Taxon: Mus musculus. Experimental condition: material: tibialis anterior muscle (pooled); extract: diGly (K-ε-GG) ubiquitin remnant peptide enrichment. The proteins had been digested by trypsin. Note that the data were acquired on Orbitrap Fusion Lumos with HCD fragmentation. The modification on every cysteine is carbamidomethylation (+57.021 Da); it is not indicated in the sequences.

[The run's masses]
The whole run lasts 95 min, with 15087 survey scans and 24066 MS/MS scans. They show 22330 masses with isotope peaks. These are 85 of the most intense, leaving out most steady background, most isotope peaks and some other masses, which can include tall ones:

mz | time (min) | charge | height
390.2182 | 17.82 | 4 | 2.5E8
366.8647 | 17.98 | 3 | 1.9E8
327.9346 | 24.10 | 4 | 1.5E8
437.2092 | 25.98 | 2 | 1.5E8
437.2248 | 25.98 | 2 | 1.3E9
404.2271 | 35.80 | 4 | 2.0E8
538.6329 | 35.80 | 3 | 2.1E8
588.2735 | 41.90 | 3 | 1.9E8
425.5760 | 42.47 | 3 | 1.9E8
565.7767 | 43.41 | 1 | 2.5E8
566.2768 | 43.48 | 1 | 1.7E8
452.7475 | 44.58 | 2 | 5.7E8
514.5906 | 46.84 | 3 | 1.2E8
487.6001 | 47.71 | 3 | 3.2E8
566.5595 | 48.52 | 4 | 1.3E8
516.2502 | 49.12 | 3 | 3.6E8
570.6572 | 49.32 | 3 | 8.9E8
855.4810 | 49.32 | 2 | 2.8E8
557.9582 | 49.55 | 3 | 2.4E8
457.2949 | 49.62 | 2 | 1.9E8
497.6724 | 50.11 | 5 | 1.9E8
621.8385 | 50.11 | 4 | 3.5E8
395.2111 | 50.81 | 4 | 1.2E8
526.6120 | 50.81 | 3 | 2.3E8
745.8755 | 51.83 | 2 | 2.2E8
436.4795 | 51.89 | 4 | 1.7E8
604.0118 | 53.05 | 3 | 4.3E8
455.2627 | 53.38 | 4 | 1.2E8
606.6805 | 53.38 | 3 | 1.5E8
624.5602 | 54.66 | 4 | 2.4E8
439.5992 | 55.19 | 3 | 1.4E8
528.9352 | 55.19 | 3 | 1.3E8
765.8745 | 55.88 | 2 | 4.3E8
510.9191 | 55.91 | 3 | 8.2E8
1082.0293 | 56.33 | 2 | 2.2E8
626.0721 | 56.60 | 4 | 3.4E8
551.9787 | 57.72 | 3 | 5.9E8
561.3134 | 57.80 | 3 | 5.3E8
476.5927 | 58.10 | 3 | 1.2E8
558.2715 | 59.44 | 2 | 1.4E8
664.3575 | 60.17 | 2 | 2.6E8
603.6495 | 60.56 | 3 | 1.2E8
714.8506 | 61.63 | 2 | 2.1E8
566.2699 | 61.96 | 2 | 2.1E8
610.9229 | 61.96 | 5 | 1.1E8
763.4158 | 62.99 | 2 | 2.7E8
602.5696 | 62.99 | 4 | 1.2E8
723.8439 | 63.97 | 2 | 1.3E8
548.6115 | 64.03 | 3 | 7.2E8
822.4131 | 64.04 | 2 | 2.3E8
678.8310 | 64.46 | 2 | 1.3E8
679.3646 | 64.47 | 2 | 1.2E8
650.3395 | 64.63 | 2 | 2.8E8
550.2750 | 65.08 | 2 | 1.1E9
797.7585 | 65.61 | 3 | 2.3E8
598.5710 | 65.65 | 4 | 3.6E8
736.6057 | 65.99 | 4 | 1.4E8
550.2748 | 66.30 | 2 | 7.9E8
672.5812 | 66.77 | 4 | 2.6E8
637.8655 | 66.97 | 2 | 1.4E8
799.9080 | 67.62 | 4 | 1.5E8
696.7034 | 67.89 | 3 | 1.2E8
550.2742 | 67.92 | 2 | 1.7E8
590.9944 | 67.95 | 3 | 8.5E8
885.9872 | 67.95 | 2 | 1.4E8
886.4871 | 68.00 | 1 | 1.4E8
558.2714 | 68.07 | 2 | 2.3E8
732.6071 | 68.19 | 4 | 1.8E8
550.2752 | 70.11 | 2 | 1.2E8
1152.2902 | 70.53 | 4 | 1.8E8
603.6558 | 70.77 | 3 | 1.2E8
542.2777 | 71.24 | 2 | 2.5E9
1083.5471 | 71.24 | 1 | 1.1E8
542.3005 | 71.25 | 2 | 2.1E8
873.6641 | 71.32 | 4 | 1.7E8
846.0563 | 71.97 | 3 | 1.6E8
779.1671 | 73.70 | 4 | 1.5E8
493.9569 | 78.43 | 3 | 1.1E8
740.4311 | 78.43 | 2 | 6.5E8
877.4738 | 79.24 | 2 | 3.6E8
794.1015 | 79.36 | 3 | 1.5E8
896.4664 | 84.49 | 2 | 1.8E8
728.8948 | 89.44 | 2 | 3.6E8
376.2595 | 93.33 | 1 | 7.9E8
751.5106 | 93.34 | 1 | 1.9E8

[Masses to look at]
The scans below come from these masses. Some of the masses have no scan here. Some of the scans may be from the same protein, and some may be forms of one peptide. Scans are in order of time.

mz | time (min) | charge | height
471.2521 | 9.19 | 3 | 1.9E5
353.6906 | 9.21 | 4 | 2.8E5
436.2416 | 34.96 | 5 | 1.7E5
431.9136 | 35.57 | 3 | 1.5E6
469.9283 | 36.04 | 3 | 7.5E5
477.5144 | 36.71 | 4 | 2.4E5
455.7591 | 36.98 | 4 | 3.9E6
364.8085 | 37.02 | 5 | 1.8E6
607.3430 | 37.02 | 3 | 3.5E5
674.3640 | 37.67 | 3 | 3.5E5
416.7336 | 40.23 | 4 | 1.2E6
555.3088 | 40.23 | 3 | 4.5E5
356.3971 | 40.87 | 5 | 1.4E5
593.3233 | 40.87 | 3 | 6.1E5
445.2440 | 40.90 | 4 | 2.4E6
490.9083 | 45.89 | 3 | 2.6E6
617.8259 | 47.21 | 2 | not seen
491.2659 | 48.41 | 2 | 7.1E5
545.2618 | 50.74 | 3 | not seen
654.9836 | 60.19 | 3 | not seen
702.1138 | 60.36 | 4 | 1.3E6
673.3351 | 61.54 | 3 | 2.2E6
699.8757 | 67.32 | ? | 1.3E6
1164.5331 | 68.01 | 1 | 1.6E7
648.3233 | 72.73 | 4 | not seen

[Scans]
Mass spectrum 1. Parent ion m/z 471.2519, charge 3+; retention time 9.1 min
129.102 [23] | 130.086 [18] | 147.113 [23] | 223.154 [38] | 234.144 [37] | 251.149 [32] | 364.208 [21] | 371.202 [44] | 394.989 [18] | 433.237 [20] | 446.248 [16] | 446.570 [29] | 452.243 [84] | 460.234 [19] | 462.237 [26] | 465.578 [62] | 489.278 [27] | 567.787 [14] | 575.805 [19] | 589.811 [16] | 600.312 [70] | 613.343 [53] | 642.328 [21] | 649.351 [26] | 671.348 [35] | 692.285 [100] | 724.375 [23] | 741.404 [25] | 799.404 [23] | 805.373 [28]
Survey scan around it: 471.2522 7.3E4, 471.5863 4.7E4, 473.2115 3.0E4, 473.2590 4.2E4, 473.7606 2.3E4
Peptide candidates: {"SRIDQAQK(gg)HSK": "99%"}
Protein: Troponin T, fast skeletal muscle (Tnnt3, Q9QZ47)
What each peak is:
  129.102 y1-H2O
  130.086 y1-NH3
  147.113 y1
  234.144 y2
  371.202 y3
  462.237 y7-NH3 2+
  465.578 p-NH3 3+
  575.805 y9-H2O 2+
  589.811 b9 2+
  600.312 b5
  613.343 y4
  671.348 b6
  724.375 y5-NH3
  741.404 y5
  799.404 b7

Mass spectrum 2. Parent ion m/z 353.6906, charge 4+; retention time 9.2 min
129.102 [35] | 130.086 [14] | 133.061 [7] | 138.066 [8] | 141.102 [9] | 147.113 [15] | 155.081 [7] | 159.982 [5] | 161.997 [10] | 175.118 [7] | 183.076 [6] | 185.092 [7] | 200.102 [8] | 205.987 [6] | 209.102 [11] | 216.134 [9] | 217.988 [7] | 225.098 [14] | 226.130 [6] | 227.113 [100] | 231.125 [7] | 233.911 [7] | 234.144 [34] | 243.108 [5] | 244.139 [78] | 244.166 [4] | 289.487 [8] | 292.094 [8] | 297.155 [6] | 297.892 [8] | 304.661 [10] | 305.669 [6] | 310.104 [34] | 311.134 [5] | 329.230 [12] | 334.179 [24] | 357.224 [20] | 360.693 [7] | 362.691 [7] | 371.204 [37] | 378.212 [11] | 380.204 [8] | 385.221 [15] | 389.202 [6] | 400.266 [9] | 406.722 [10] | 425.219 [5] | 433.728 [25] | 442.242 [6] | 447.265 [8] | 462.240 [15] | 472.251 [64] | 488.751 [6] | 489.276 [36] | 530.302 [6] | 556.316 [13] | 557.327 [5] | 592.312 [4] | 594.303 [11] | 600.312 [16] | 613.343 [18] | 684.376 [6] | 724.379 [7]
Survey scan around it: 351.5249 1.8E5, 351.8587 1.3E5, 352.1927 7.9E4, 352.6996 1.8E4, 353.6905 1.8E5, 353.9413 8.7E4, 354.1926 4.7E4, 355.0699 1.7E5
The same neutral mass as scan 1, in a different charge state and at about the same time. The peaks in common include that scan's b5, y1, y2, y3 and y4.
Peptide candidates: {"SRIDQAQK(gg)HSK": "99%"}
Protein: Troponin T, fast skeletal muscle (Tnnt3, Q9QZ47)
What each peak is:
  129.102 y1-H2O
  130.086 y1-NH3
  147.113 y1
  200.102 int. QA
  216.134 y2-H2O
  225.098 int. HS
  226.130 b2-H2O
  227.113 b2-NH3
  234.144 y2
  244.139 b2
  329.230 a3
  357.224 b3
  362.691 y5-NH3 2+
  371.204 y3
  380.204 int. K(gg)H
  385.221 int. RID
  406.722 y6 2+
  442.242 y10 3+
  462.240 y7-NH3 2+
  472.251 b4
  600.312 b5
  613.343 y4
  724.379 y5-NH3

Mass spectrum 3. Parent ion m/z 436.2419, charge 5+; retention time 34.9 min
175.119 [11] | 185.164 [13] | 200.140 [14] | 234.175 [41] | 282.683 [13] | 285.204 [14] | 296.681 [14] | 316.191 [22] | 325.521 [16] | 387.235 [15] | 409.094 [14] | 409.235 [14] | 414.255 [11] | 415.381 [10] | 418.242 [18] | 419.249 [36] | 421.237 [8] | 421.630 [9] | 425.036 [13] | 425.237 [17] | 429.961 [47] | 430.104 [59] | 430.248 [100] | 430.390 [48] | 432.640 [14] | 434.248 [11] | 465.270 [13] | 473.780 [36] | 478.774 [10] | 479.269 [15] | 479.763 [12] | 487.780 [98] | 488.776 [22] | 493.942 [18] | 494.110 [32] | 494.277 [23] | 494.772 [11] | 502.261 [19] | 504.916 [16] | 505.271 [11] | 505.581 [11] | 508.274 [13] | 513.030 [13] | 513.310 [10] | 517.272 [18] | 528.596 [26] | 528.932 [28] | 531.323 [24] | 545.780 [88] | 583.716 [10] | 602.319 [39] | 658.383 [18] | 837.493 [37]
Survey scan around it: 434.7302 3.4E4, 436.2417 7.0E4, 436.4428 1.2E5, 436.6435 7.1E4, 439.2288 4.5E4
Peptide candidates: {"RKPLNIDHLSDDK(gg)LRDK": "95%", "RKPLNIDHLSDDKLRDK(gg)": "5%"}
Too few site-determining ions to place the modification firmly.
Protein: Troponin T, fast skeletal muscle (Tnnt3, Q9QZ47)
What each peak is for the leading candidate:
  285.204 b2
  296.681 b5-NH3 2+
  325.521 b8 3+
  387.235 y5 2+
  418.242 y3
  419.249 b7 2+
  432.640 p-H2O 5+
  478.774 b8-H2O 2+
  479.269 b8-NH3 2+
  487.780 b8 2+
  502.261 y7 2+
  513.310 y4-H2O
  531.323 y4
  545.780 y8 2+
  602.319 y9 2+
  837.493 b7

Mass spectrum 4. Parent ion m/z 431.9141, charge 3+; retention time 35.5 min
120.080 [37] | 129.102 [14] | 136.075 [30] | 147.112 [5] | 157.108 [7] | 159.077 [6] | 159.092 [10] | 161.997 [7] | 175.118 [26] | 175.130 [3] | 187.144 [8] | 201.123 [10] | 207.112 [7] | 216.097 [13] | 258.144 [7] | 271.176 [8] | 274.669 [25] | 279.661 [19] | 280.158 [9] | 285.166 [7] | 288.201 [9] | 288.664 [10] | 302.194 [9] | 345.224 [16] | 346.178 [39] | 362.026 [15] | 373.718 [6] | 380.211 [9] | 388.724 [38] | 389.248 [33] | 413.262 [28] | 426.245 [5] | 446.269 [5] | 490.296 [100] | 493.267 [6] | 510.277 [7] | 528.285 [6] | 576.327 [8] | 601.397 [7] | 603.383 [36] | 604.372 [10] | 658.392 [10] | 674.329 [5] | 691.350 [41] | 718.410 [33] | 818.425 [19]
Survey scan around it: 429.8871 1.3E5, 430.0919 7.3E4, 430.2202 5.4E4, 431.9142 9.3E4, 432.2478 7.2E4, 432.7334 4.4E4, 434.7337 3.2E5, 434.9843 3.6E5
Peptide candidates: {"RQKYDITTLR": "99%"}
Protein: Troponin T, fast skeletal muscle (Tnnt3, Q9QZ47)
What each peak is:
  136.075 imm(Y)
  157.108 y1-H2O
  175.118 y1
  271.176 y2-NH3
  279.661 b4-H2O 2+
  285.166 b2
  288.201 y2
  288.664 b4 2+
  302.194 y5 2+
  346.178 b5 2+
  389.248 y3
  413.262 b3
  490.296 y4
  576.327 b4
  603.383 y5
  674.329 b5-NH3
  691.350 b5
  718.410 y6

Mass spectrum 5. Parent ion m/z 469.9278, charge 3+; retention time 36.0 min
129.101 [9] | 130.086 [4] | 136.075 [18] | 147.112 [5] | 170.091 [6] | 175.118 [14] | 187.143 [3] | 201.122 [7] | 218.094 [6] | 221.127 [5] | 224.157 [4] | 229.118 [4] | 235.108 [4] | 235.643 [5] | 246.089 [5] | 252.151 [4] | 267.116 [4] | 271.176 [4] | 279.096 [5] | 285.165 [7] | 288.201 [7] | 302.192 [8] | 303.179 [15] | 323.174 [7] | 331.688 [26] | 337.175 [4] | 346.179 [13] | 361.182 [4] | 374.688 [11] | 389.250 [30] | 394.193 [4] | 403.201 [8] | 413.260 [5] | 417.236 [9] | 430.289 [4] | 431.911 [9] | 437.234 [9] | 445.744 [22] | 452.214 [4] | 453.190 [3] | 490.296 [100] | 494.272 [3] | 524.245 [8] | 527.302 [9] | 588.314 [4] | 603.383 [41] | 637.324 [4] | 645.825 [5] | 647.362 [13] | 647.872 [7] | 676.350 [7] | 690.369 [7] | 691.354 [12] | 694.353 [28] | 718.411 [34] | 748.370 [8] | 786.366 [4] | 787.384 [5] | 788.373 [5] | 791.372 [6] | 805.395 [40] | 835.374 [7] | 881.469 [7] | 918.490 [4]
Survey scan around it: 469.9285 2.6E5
Compared with scan 4, the neutral mass is about 114.04 Da heavier. Shared peaks include that scan's b2, y1, y2, y3, y4, y5, y5 2+ and y6. Shifted by that mass, divided by the ion's charge: that scan's b3 to 527.302, b4 to 690.369, b5 to 805.395, b5 2+ to 403.201.
Peptide candidates: {"RQK(gg)YDITTLR": "99%"}
Protein: Troponin T, fast skeletal muscle (Tnnt3, Q9QZ47)
What each peak is:
  136.075 imm(Y)
  175.118 y1
  201.122 int. DI-CO
  229.118 int. DI
  271.176 y2-NH3
  279.096 int. YD
  285.165 b2
  288.201 y2
  302.192 y5 2+
  337.175 b4-NH3 2+
  389.250 y3
  394.193 b5-H2O 2+
  403.201 b5 2+
  490.296 y4
  527.302 b3
  603.383 y5
  690.369 b4
  718.411 y6
  787.384 b5-H2O
  788.373 b5-NH3
  805.395 b5
  881.469 y7
  918.490 b6

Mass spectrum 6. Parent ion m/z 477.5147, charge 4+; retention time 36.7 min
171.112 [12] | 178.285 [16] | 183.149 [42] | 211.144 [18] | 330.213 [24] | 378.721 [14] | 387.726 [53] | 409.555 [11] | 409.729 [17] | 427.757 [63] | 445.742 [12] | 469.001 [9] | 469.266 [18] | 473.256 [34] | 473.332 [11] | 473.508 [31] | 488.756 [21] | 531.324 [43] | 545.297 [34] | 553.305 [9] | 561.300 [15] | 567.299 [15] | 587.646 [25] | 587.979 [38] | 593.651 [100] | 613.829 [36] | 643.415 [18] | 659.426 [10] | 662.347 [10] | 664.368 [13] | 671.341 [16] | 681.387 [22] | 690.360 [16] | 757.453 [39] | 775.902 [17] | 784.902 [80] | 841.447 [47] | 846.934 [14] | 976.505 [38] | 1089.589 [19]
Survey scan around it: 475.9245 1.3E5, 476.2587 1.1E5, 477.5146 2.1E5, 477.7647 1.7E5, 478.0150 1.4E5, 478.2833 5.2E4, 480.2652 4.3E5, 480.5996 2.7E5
Peptide candidates: {"KPLNIDHLSDDKLRDK": "99%"}
Protein: Troponin T, fast skeletal muscle (Tnnt3, Q9QZ47)
What each peak is:
  183.149 int. PL-CO
  211.144 int. PL
  330.213 y5 2+
  378.721 y6-H2O 2+
  387.726 y6 2+
  409.555 y10 3+
  409.729 b7 2+
  473.256 p-NH3 4+
  473.508 p-NH3 4+ isotope
  488.756 y8 2+
  531.324 y4
  545.297 y9 2+
  561.300 y14 3+
  567.299 b10 2+
  587.646 b15 3+
  587.979 b15 3+ isotope
  593.651 y15 3+
  613.829 y10 2+
  659.426 y5
  664.368 b6-NH3
  671.341 y11 2+
  681.387 b6
  690.360 int. PLNIDH
  775.902 y13-H2O 2+
  784.902 y13 2+
  841.447 y14 2+
  976.505 y8
  1089.589 y9

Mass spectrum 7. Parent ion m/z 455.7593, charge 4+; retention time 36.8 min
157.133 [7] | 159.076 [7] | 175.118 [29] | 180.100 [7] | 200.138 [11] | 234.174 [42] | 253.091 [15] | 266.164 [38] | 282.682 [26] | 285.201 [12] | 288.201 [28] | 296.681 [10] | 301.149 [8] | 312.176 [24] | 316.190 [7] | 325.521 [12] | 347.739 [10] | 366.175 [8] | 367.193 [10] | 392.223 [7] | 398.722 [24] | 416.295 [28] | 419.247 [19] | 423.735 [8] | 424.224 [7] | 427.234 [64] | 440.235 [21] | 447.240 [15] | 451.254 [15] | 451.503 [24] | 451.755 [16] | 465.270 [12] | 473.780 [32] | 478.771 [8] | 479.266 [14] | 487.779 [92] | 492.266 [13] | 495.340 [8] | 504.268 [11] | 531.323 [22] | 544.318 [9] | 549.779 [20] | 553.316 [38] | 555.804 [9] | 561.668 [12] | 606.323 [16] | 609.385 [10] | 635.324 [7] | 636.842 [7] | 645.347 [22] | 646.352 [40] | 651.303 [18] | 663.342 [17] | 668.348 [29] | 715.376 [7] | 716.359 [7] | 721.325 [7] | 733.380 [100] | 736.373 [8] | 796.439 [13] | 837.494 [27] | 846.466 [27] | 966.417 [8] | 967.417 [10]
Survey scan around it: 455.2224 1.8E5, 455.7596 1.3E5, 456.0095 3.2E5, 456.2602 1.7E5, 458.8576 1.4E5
Compared with scan 3, the neutral mass is about 357.17 Da lighter. Recurring here: that scan's b2, b7, b7 2+, b8 2+ and b8 3+. Shifted by that mass, divided by the ion's charge: scan 3's y8 2+ to 367.193 (y6 2+ here), y9 2+ to 423.735 (y7 2+ here).
Peptide candidates: {"RKPLNIDHLSDDKLR": "99%"}
Protein: Troponin T, fast skeletal muscle (Tnnt3, Q9QZ47)
What each peak is:
  175.118 y1
  200.138 y3-NH3 2+
  253.091 int. DH
  266.164 y4 2+
  285.201 b2
  288.201 y2
  296.681 b5-NH3 2+
  325.521 b8 3+
  366.175 int. IDH
  367.193 y6 2+
  392.223 b10 3+
  416.295 y3
  419.247 b7 2+
  423.735 y7 2+
  451.254 p-H2O 4+
  451.503 p-NH3 4+
  451.755 p-NH3 4+ isotope
  478.771 b8-H2O 2+
  479.266 b8-NH3 2+
  487.779 b8 2+
  492.266 y8 2+
  495.340 b4
  531.323 y4
  544.318 b9 2+
  549.779 y9 2+
  606.323 y10 2+
  609.385 b5
  636.842 b11-NH3 2+
  645.347 b11 2+
  646.352 y5
  663.342 y11 2+
  715.376 y6-H2O
  716.359 y6-NH3
  733.380 y6
  837.494 b7
  846.466 y7

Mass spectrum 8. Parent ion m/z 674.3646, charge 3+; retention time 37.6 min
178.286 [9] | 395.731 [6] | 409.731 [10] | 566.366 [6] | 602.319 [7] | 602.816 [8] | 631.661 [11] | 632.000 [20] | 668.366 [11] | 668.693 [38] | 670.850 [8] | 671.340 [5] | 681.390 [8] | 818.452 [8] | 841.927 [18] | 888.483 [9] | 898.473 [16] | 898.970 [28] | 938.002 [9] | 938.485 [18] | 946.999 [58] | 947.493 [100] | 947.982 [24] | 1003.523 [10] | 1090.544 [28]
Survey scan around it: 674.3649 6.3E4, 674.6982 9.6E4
Against scan 6, the neutral mass is about 114.04 Da heavier. The peaks in common include that scan's b6 and b7 2+. Moved by the same mass, divided by the ion's charge: that scan's y8 to 1090.544, y9 2+ to 602.319, y10 2+ to 670.850, y13 2+ to 841.927, y14 2+ to 898.473.
Peptide candidates: {"KPLNIDHLSDDK(gg)LRDK": "98%"}
Protein: Troponin T, fast skeletal muscle (Tnnt3, Q9QZ47)
What each peak is:
  409.731 b7 2+
  566.366 b5
  602.319 y9 2+
  602.816 y9 2+ isotope
  668.366 p-H2O 3+
  668.693 p-NH3 3+
  670.850 y10 2+
  681.390 b6
  818.452 b7
  841.927 y13 2+
  888.483 y6
  898.473 y14 2+
  898.970 y14 2+ isotope
  938.002 b15 2+
  938.485 y15-NH3 2+
  946.999 y15 2+
  947.493 y15 2+ isotope
  1003.523 y7
  1090.544 y8

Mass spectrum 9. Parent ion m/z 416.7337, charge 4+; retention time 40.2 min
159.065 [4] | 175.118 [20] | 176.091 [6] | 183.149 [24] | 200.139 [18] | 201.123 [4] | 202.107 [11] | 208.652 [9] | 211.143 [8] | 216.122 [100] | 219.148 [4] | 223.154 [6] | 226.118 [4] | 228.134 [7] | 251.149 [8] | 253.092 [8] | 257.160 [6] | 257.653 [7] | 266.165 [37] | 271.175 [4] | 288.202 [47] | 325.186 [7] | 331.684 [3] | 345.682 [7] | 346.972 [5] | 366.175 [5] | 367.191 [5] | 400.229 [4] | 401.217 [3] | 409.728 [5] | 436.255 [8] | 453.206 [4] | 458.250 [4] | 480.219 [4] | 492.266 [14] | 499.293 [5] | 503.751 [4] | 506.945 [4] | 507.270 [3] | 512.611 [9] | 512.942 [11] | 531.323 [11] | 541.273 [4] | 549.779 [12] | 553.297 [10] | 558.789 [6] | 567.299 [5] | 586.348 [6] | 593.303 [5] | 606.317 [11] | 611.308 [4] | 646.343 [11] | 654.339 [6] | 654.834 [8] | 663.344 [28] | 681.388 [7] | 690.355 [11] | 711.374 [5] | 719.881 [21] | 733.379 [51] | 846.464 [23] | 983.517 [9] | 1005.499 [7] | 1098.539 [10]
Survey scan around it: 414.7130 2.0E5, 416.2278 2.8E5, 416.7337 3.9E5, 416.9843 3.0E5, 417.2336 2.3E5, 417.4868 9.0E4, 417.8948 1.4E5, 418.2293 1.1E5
Relative to scan 7, this peptide measures about 156.10 Da lighter. The peaks in common include that scan's y5, y6, y6 2+, y7, y8 2+, y9 2+, y10 2+ and y11 2+. Shifted by that mass, divided by the ion's charge: scan 7's b7 to 681.388 (b6 here), b8 2+ to 409.728 (b7 2+ here), b11 2+ to 567.299 (b10 2+ here).
Peptide candidates: {"KPLNIDHLSDDKLR": "99%"}
Protein: Troponin T, fast skeletal muscle (Tnnt3, Q9QZ47)
What each peak is:
  175.118 y1
  183.149 int. PL-CO
  200.139 y3-NH3 2+
  201.123 int. LS
  208.652 y3 2+
  211.143 int. PL
  216.122 y5 3+
  223.154 int. HL-CO
  228.134 int. LN
  251.149 int. HL
  253.092 int. DH
  257.160 y4-H2O 2+
  257.653 y4-NH3 2+
  266.165 y4 2+
  271.175 y2-NH3
  288.202 y2
  325.186 int. PLN
  366.175 int. IDH
  367.191 y6 2+
  401.217 b7-NH3 2+
  409.728 b7 2+
  436.255 b4-NH3
  453.206 int. DHLS
  480.219 int. NIDH
  492.266 y8 2+
  512.611 y13 3+
  512.942 y13 3+ isotope
  531.323 y4
  541.273 y9-NH3 2+
  549.779 y9 2+
  553.297 int. PLNID
  558.789 b10-NH3 2+
  567.299 b10 2+
  606.317 y10 2+
  646.343 y5
  654.339 y11-H2O 2+
  654.834 y11-NH3 2+
  663.344 y11 2+
  681.388 b6
  690.355 int. PLNIDH
  711.374 y12-NH3 2+
  719.881 y12 2+
  733.379 y6
  846.464 y7
  983.517 y8
  1098.539 y9

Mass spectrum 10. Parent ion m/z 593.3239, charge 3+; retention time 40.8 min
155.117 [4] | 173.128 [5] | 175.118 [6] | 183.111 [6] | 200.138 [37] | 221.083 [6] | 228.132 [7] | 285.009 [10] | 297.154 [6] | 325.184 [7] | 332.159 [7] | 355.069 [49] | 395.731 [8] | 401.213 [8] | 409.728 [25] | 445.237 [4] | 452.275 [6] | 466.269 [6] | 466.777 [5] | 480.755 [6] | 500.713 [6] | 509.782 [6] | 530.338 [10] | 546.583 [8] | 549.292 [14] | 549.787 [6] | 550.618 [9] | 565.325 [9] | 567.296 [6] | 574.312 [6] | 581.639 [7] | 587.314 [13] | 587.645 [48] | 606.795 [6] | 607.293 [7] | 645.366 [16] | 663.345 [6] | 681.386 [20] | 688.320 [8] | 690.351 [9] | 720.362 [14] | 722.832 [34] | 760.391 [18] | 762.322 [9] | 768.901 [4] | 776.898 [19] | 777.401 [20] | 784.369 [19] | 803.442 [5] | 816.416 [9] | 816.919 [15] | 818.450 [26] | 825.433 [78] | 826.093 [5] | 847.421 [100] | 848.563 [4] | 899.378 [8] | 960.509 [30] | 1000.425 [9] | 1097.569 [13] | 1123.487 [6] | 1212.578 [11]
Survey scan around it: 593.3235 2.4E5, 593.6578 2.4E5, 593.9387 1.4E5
Relative to scan 9, the neutral mass is about 114.04 Da heavier. Recurring here: that scan's b6, b7 2+, b10 2+ and y1. Moved by the same mass: scan 9's y4 to 645.366, y5 to 760.391, y6 to 847.421, y7 to 960.509, y8 to 1097.569.
Peptide candidates: {"KPLNIDHLSDDK(gg)LR": "99%"}
Protein: Troponin T, fast skeletal muscle (Tnnt3, Q9QZ47)
What each peak is:
  175.118 y1
  200.138 int. LN-CO
  228.132 int. LN
  325.184 int. PLN
  401.213 b7-NH3 2+
  409.728 b7 2+
  466.269 b8 2+
  480.755 y7 2+
  509.782 b9 2+
  530.338 y3
  549.292 y8 2+
  550.618 y13 3+
  567.296 b10 2+
  587.314 p-H2O 3+
  587.645 p-NH3 3+
  606.795 y9 2+
  607.293 y9 2+ isotope
  645.366 y4
  663.345 y10 2+
  681.386 b6
  690.351 int. PLNIDH
  720.362 y11 2+
  760.391 y5
  776.898 y12 2+
  777.401 y12 2+ isotope
  816.416 y13-H2O 2+
  816.919 y13-NH3 2+
  818.450 b7
  825.433 y13 2+
  847.421 y6
  960.509 y7
  1097.569 y8
  1212.578 y9

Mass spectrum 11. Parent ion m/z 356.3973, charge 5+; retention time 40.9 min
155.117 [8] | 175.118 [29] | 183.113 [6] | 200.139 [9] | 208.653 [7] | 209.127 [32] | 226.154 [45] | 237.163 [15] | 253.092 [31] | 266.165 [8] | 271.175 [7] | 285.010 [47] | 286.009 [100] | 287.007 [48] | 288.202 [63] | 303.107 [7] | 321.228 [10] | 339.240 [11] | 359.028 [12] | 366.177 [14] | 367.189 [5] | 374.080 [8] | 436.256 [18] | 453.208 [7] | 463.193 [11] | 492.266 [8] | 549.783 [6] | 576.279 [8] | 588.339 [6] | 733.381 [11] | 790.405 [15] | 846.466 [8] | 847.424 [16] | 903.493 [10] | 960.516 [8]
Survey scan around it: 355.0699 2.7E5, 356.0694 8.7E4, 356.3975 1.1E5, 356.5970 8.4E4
Against scan 9, this peptide measures about 114.04 Da heavier. Recurring here: scan 9's y1, y2, y3 2+, y4 2+, y6, y7, y8 2+ and y9 2+.
Peptide candidates: {"K(gg)PLNIDHLSDDKLR": "90%", "KPLNIDHLSDDK(gg)LR": "10%"}
Too few site-determining ions to place the modification firmly.
Protein: Troponin T, fast skeletal muscle (Tnnt3, Q9QZ47)
What each peak is for the leading candidate:
  175.118 y1
  200.139 y3-NH3 2+
  208.653 y3 2+
  266.165 y4 2+
  271.175 y2-NH3
  288.202 y2
  366.177 int. IDH
  436.256 b3-NH3
  453.208 int. DHLS
  492.266 y8 2+
  549.783 y9 2+
  733.381 y6
  846.466 y7

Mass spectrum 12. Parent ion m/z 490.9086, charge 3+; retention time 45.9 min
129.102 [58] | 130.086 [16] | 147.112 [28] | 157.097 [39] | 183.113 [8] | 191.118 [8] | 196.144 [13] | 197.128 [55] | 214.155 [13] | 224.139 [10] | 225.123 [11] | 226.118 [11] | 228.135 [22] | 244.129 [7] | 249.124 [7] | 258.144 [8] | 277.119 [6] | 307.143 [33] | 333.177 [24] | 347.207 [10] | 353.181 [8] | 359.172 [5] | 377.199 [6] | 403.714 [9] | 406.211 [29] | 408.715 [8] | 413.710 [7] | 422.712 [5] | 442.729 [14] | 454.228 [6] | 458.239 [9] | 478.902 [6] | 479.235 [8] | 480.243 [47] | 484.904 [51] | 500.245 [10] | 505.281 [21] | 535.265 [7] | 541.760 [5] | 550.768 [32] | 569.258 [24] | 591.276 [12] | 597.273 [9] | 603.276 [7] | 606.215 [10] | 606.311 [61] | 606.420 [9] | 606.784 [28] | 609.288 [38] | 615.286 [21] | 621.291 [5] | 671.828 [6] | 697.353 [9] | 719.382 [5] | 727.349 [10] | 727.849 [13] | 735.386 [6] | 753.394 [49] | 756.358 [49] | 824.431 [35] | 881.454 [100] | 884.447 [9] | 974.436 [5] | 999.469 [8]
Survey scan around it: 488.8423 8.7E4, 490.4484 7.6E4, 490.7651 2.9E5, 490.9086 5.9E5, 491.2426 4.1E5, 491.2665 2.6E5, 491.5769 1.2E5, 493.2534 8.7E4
Peptide candidates: {"QLETDKFEFGEK": "99%"}
Protein: Troponin T, fast skeletal muscle (Tnnt3, Q9QZ47)
What each peak is:
  129.102 y1-H2O
  130.086 y1-NH3
  147.112 y1
  214.155 a2
  224.139 b2-H2O
  225.123 b2-NH3
  244.129 int. DK
  249.124 int. FE-CO
  258.144 y2-H2O
  277.119 int. FE
  333.177 y3
  353.181 b3-H2O
  422.712 b7-H2O 2+
  442.729 y7 2+
  454.228 b4-H2O
  480.243 y4
  484.904 p-H2O 3+
  500.245 y8 2+
  541.760 y9-H2O 2+
  550.768 y9 2+
  569.258 b5-H2O
  591.276 y5-H2O
  606.784 y10-NH3 2+
  609.288 y5
  615.286 y10 2+
  671.828 y11 2+
  697.353 b6-H2O
  756.358 y6
  884.447 y7
  974.436 b8-NH3
  999.469 y8

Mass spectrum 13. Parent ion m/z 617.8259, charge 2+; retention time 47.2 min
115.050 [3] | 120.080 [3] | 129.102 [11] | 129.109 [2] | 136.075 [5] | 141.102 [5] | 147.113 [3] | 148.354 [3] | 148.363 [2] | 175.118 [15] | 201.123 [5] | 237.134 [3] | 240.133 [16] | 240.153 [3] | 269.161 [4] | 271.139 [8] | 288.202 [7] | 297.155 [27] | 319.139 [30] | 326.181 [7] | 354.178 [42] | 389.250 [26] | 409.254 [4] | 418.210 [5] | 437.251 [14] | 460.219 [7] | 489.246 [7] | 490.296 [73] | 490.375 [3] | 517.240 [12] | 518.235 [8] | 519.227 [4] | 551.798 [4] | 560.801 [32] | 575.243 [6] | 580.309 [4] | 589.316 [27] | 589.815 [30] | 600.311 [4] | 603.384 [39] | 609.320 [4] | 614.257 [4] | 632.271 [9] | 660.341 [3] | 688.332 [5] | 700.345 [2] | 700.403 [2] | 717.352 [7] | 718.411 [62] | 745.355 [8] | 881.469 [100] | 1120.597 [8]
Compared with scan 5, the neutral mass is about 173.12 Da lighter. Recurring here: scan 5's y1, y2, y3, y4, y5, y6 and y7. Shifted by that mass: scan 5's b3 to 354.178 (b2 here), b4 to 517.240 (b3 here), b5 to 632.271 (b4 here), b6 to 745.355 (b5 here).
Peptide candidates: {"(pyro)-QK(gg)YDITTLR": "99%"}
Protein: Troponin T, fast skeletal muscle (Tnnt3, Q9QZ47)
What each peak is:
  136.075 imm(Y)
  175.118 y1
  288.202 y2
  326.181 a2
  354.178 b2
  389.250 y3
  489.246 a3
  490.296 y4
  517.240 b3
  603.384 y5
  609.320 p-NH3 2+
  614.257 b4-H2O
  632.271 b4
  700.403 y6-H2O
  717.352 a5
  718.411 y6
  745.355 b5
  881.469 y7

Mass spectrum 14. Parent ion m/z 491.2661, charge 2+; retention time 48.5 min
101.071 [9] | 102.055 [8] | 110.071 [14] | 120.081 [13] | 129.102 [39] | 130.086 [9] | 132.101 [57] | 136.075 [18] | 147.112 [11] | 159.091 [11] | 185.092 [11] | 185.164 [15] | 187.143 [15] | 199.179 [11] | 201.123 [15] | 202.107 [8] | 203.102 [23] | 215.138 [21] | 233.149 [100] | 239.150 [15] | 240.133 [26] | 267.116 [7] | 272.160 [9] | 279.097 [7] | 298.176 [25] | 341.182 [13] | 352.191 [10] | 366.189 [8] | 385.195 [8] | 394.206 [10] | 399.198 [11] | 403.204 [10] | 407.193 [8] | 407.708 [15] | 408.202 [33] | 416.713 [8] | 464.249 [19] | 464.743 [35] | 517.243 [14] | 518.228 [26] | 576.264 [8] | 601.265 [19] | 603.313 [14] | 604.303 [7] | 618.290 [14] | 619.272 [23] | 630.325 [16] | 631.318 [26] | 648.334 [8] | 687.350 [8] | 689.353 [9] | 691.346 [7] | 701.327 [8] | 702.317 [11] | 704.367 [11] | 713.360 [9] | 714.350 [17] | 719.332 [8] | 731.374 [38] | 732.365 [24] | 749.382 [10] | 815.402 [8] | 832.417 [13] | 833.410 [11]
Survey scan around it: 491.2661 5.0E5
Peptide candidates: {"QKYDITTL": "60%"}
Protein: Troponin T, fast skeletal muscle (Tnnt3, Q9QZ47), if the peptide is right
What each peak is:
  101.071 a1
  132.101 y1
  136.075 imm(Y)
  185.092 int. TT-H2O
  203.102 int. TT
  215.138 y2-H2O
  233.149 y2
  239.150 b2-H2O
  240.133 b2-NH3
  279.097 int. YD
  366.189 b6-H2O 2+
  403.204 b3-NH3
  407.193 int. KYD
  416.713 b7-H2O 2+
  517.243 b4-H2O
  518.228 b4-NH3
  630.325 b5-H2O
  631.318 b5-NH3
  648.334 b5
  731.374 b6-H2O
  732.365 b6-NH3
  749.382 b6
  832.417 b7-H2O
  833.410 b7-NH3

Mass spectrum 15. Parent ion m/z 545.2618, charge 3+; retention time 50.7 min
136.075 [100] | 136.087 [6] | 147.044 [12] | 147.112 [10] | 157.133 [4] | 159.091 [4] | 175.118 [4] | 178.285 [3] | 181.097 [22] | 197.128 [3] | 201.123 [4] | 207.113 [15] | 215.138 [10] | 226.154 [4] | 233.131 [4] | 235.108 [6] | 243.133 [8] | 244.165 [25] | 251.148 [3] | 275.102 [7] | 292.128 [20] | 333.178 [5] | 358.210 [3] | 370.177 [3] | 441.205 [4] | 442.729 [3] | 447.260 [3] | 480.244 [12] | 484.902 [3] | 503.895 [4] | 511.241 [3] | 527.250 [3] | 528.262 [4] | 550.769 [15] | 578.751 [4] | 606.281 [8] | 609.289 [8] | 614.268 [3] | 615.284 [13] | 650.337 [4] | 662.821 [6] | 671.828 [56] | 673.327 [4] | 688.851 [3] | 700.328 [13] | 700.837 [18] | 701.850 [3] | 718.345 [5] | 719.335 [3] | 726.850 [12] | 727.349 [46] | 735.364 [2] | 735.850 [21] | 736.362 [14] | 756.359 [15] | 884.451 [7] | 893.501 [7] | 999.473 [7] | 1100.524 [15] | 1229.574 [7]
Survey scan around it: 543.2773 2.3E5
Against scan 12, this peptide measures about 163.06 Da heavier. Recurring here: that scan's y5, y6, y7, y7 2+, y8, y9 2+, y10 2+ and y11 2+.
Peptide candidates: {"YQLETDKFEFGEK": "99%"}
Protein: Troponin T, fast skeletal muscle (Tnnt3, Q9QZ47)
What each peak is:
  136.075 imm(Y)
  147.112 y1
  215.138 int. LE-CO
  243.133 int. LE
  275.102 b2-NH3
  292.128 b2
  333.178 y3
  442.729 y7 2+
  480.244 y4
  550.769 y9 2+
  606.281 y10-H2O 2+
  609.289 y5
  615.284 y10 2+
  662.821 y11-H2O 2+
  671.828 y11 2+
  726.850 y12-H2O 2+
  727.349 y12-NH3 2+
  735.850 y12 2+
  756.359 y6
  884.451 y7
  999.473 y8
  1100.524 y9
  1229.574 y10

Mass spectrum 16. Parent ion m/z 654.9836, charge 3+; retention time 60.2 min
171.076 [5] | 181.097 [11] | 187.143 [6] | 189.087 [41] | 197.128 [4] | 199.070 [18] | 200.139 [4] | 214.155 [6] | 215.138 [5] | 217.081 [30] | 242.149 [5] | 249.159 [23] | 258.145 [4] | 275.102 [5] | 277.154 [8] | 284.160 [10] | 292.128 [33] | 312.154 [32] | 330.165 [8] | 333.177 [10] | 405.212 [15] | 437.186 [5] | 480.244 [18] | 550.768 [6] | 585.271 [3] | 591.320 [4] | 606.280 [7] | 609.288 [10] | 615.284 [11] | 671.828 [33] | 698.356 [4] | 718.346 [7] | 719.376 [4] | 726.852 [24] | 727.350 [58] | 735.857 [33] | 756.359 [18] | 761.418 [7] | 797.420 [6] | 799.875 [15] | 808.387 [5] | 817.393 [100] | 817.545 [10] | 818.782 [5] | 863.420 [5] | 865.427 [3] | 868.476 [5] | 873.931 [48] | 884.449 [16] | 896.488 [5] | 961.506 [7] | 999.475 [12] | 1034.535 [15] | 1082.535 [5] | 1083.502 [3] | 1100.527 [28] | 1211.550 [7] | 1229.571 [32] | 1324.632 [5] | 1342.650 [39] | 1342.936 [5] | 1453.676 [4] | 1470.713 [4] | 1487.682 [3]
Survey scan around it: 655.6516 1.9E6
Against scan 15, the neutral mass is about 329.17 Da heavier. Recurring here: scan 15's y7, y8, y9, y9 2+, y10, y10 2+, y11 2+ and y12 2+.
Peptide candidates: {"DTLYQLETDKFEFGEK": "99%"}
Protein: Troponin T, fast skeletal muscle (Tnnt3, Q9QZ47)
What each peak is:
  187.143 int. TL-CO
  189.087 a2
  197.128 int. TL-H2O
  199.070 b2-H2O
  214.155 int. QL-CO
  215.138 int. TL
  217.081 b2
  242.149 int. QL
  249.159 int. LY-CO
  258.145 y2-H2O
  277.154 int. LY
  292.128 int. YQ
  312.154 b3-H2O
  330.165 b3
  333.177 y3
  405.212 int. LYQ
  480.244 y4
  550.768 y9 2+
  606.280 y10-H2O 2+
  609.288 y5
  615.284 y10 2+
  671.828 y11 2+
  726.852 y12-H2O 2+
  727.350 y12-NH3 2+
  735.857 y12 2+
  756.359 y6
  808.387 y13-H2O 2+
  817.393 y13 2+
  863.420 b7
  865.427 y14-NH3 2+
  873.931 y14 2+
  884.449 y7
  999.475 y8
  1083.502 y9-NH3
  1100.527 y9
  1211.550 y10-H2O
  1229.571 y10
  1324.632 y11-H2O
  1342.650 y11
  1453.676 y12-NH3
  1470.713 y12

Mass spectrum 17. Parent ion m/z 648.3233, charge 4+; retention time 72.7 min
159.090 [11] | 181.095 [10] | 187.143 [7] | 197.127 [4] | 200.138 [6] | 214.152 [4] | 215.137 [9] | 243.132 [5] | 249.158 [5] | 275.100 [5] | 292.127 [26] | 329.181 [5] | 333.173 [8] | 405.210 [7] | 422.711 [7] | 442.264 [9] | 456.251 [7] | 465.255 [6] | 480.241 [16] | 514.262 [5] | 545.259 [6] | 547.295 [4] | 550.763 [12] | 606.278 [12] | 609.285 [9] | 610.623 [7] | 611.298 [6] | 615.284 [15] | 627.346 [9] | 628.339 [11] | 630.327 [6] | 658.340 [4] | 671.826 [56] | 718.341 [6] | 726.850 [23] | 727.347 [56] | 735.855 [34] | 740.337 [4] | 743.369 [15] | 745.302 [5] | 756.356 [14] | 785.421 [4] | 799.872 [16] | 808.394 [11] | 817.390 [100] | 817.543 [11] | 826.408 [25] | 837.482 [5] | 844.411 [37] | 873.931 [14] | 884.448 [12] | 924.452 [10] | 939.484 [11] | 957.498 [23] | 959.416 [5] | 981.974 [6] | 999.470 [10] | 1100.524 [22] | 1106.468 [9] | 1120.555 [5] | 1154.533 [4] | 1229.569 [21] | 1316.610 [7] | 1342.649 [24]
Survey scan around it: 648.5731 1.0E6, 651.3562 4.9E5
Relative to scan 16, this peptide measures about 627.34 Da heavier. Recurring here: that scan's y9 2+, y10, y10 2+, y11, y11 2+, y12 2+, y13 2+ and y14 2+. Shifted by that mass: scan 16's b2 to 844.411 (b7 here), b3 to 957.498 (b8 here).
Peptide candidates: {"AKELWDTLYQLETDKFEFGEK": "99%"}
Protein: Troponin T, fast skeletal muscle (Tnnt3, Q9QZ47)
What each peak is:
  159.090 imm(W)
  187.143 int. TL-CO
  197.127 int. TL-H2O
  200.138 b2
  215.137 int. TL
  243.132 int. EL
  292.127 int. YQ
  329.181 b3
  333.173 y3
  405.210 int. LYQ
  422.711 b7 2+
  442.264 b4
  480.241 y4
  545.259 y13 3+
  550.763 y9 2+
  606.278 y10-H2O 2+
  609.285 y5
  615.284 y10 2+
  628.339 b5
  671.826 y11 2+
  726.850 y12-H2O 2+
  727.347 y12-NH3 2+
  735.855 y12 2+
  743.369 b6
  756.356 y6
  817.390 y13 2+
  826.408 b7-H2O
  844.411 b7
  873.931 y14 2+
  884.448 y7
  924.452 y15 2+
  939.484 b8-H2O
  957.498 b8
  981.974 y16 2+
  999.470 y8
  1100.524 y9
  1120.555 b9
  1229.569 y10
  1342.649 y11

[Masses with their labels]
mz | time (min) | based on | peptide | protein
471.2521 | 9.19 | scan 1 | SRIDQAQK(gg)HSK | Tnnt3
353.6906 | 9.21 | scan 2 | SRIDQAQK(gg)HSK | Tnnt3
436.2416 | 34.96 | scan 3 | RKPLNIDHLSDDK(gg)LRDK (site uncertain) | Tnnt3
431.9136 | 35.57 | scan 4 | RQKYDITTLR | Tnnt3
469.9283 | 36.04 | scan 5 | RQK(gg)YDITTLR | Tnnt3
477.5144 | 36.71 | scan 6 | KPLNIDHLSDDKLRDK | Tnnt3
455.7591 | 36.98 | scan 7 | RKPLNIDHLSDDKLR | Tnnt3
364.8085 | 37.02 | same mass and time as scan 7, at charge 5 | RKPLNIDHLSDDKLR | Tnnt3
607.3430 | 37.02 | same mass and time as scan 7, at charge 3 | RKPLNIDHLSDDKLR | Tnnt3
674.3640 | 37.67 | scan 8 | KPLNIDHLSDDK(gg)LRDK | Tnnt3
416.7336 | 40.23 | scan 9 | KPLNIDHLSDDKLR | Tnnt3
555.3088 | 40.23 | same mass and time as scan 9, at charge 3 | KPLNIDHLSDDKLR | Tnnt3
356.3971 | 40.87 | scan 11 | K(gg)PLNIDHLSDDKLR (site uncertain) | Tnnt3
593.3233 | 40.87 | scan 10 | KPLNIDHLSDDK(gg)LR | Tnnt3
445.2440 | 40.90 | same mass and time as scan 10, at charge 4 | KPLNIDHLSDDK(gg)LR | Tnnt3
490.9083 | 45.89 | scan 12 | QLETDKFEFGEK | Tnnt3
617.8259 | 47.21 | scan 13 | (pyro)-QK(gg)YDITTLR | Tnnt3
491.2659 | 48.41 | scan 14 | QKYDITTL (uncertain) | Tnnt3, if the peptide is right
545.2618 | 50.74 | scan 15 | YQLETDKFEFGEK | Tnnt3
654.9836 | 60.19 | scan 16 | DTLYQLETDKFEFGEK | Tnnt3
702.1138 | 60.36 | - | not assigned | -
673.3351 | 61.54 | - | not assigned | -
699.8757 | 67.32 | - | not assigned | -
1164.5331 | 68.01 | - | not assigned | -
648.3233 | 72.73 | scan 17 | AKELWDTLYQLETDKFEFGEK | Tnnt3

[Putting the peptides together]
- Scans 1, 2, 3, 4, 5, 6, 7, 8, 9, 10, 11, 12, 13, 15, 16 and 17: 11 peptides of Troponin T, fast skeletal muscle (Tnnt3, Q9QZ47). These scans cover residues 197-234 and 237-257 of its 272 residues. Scan 14 may belong here too.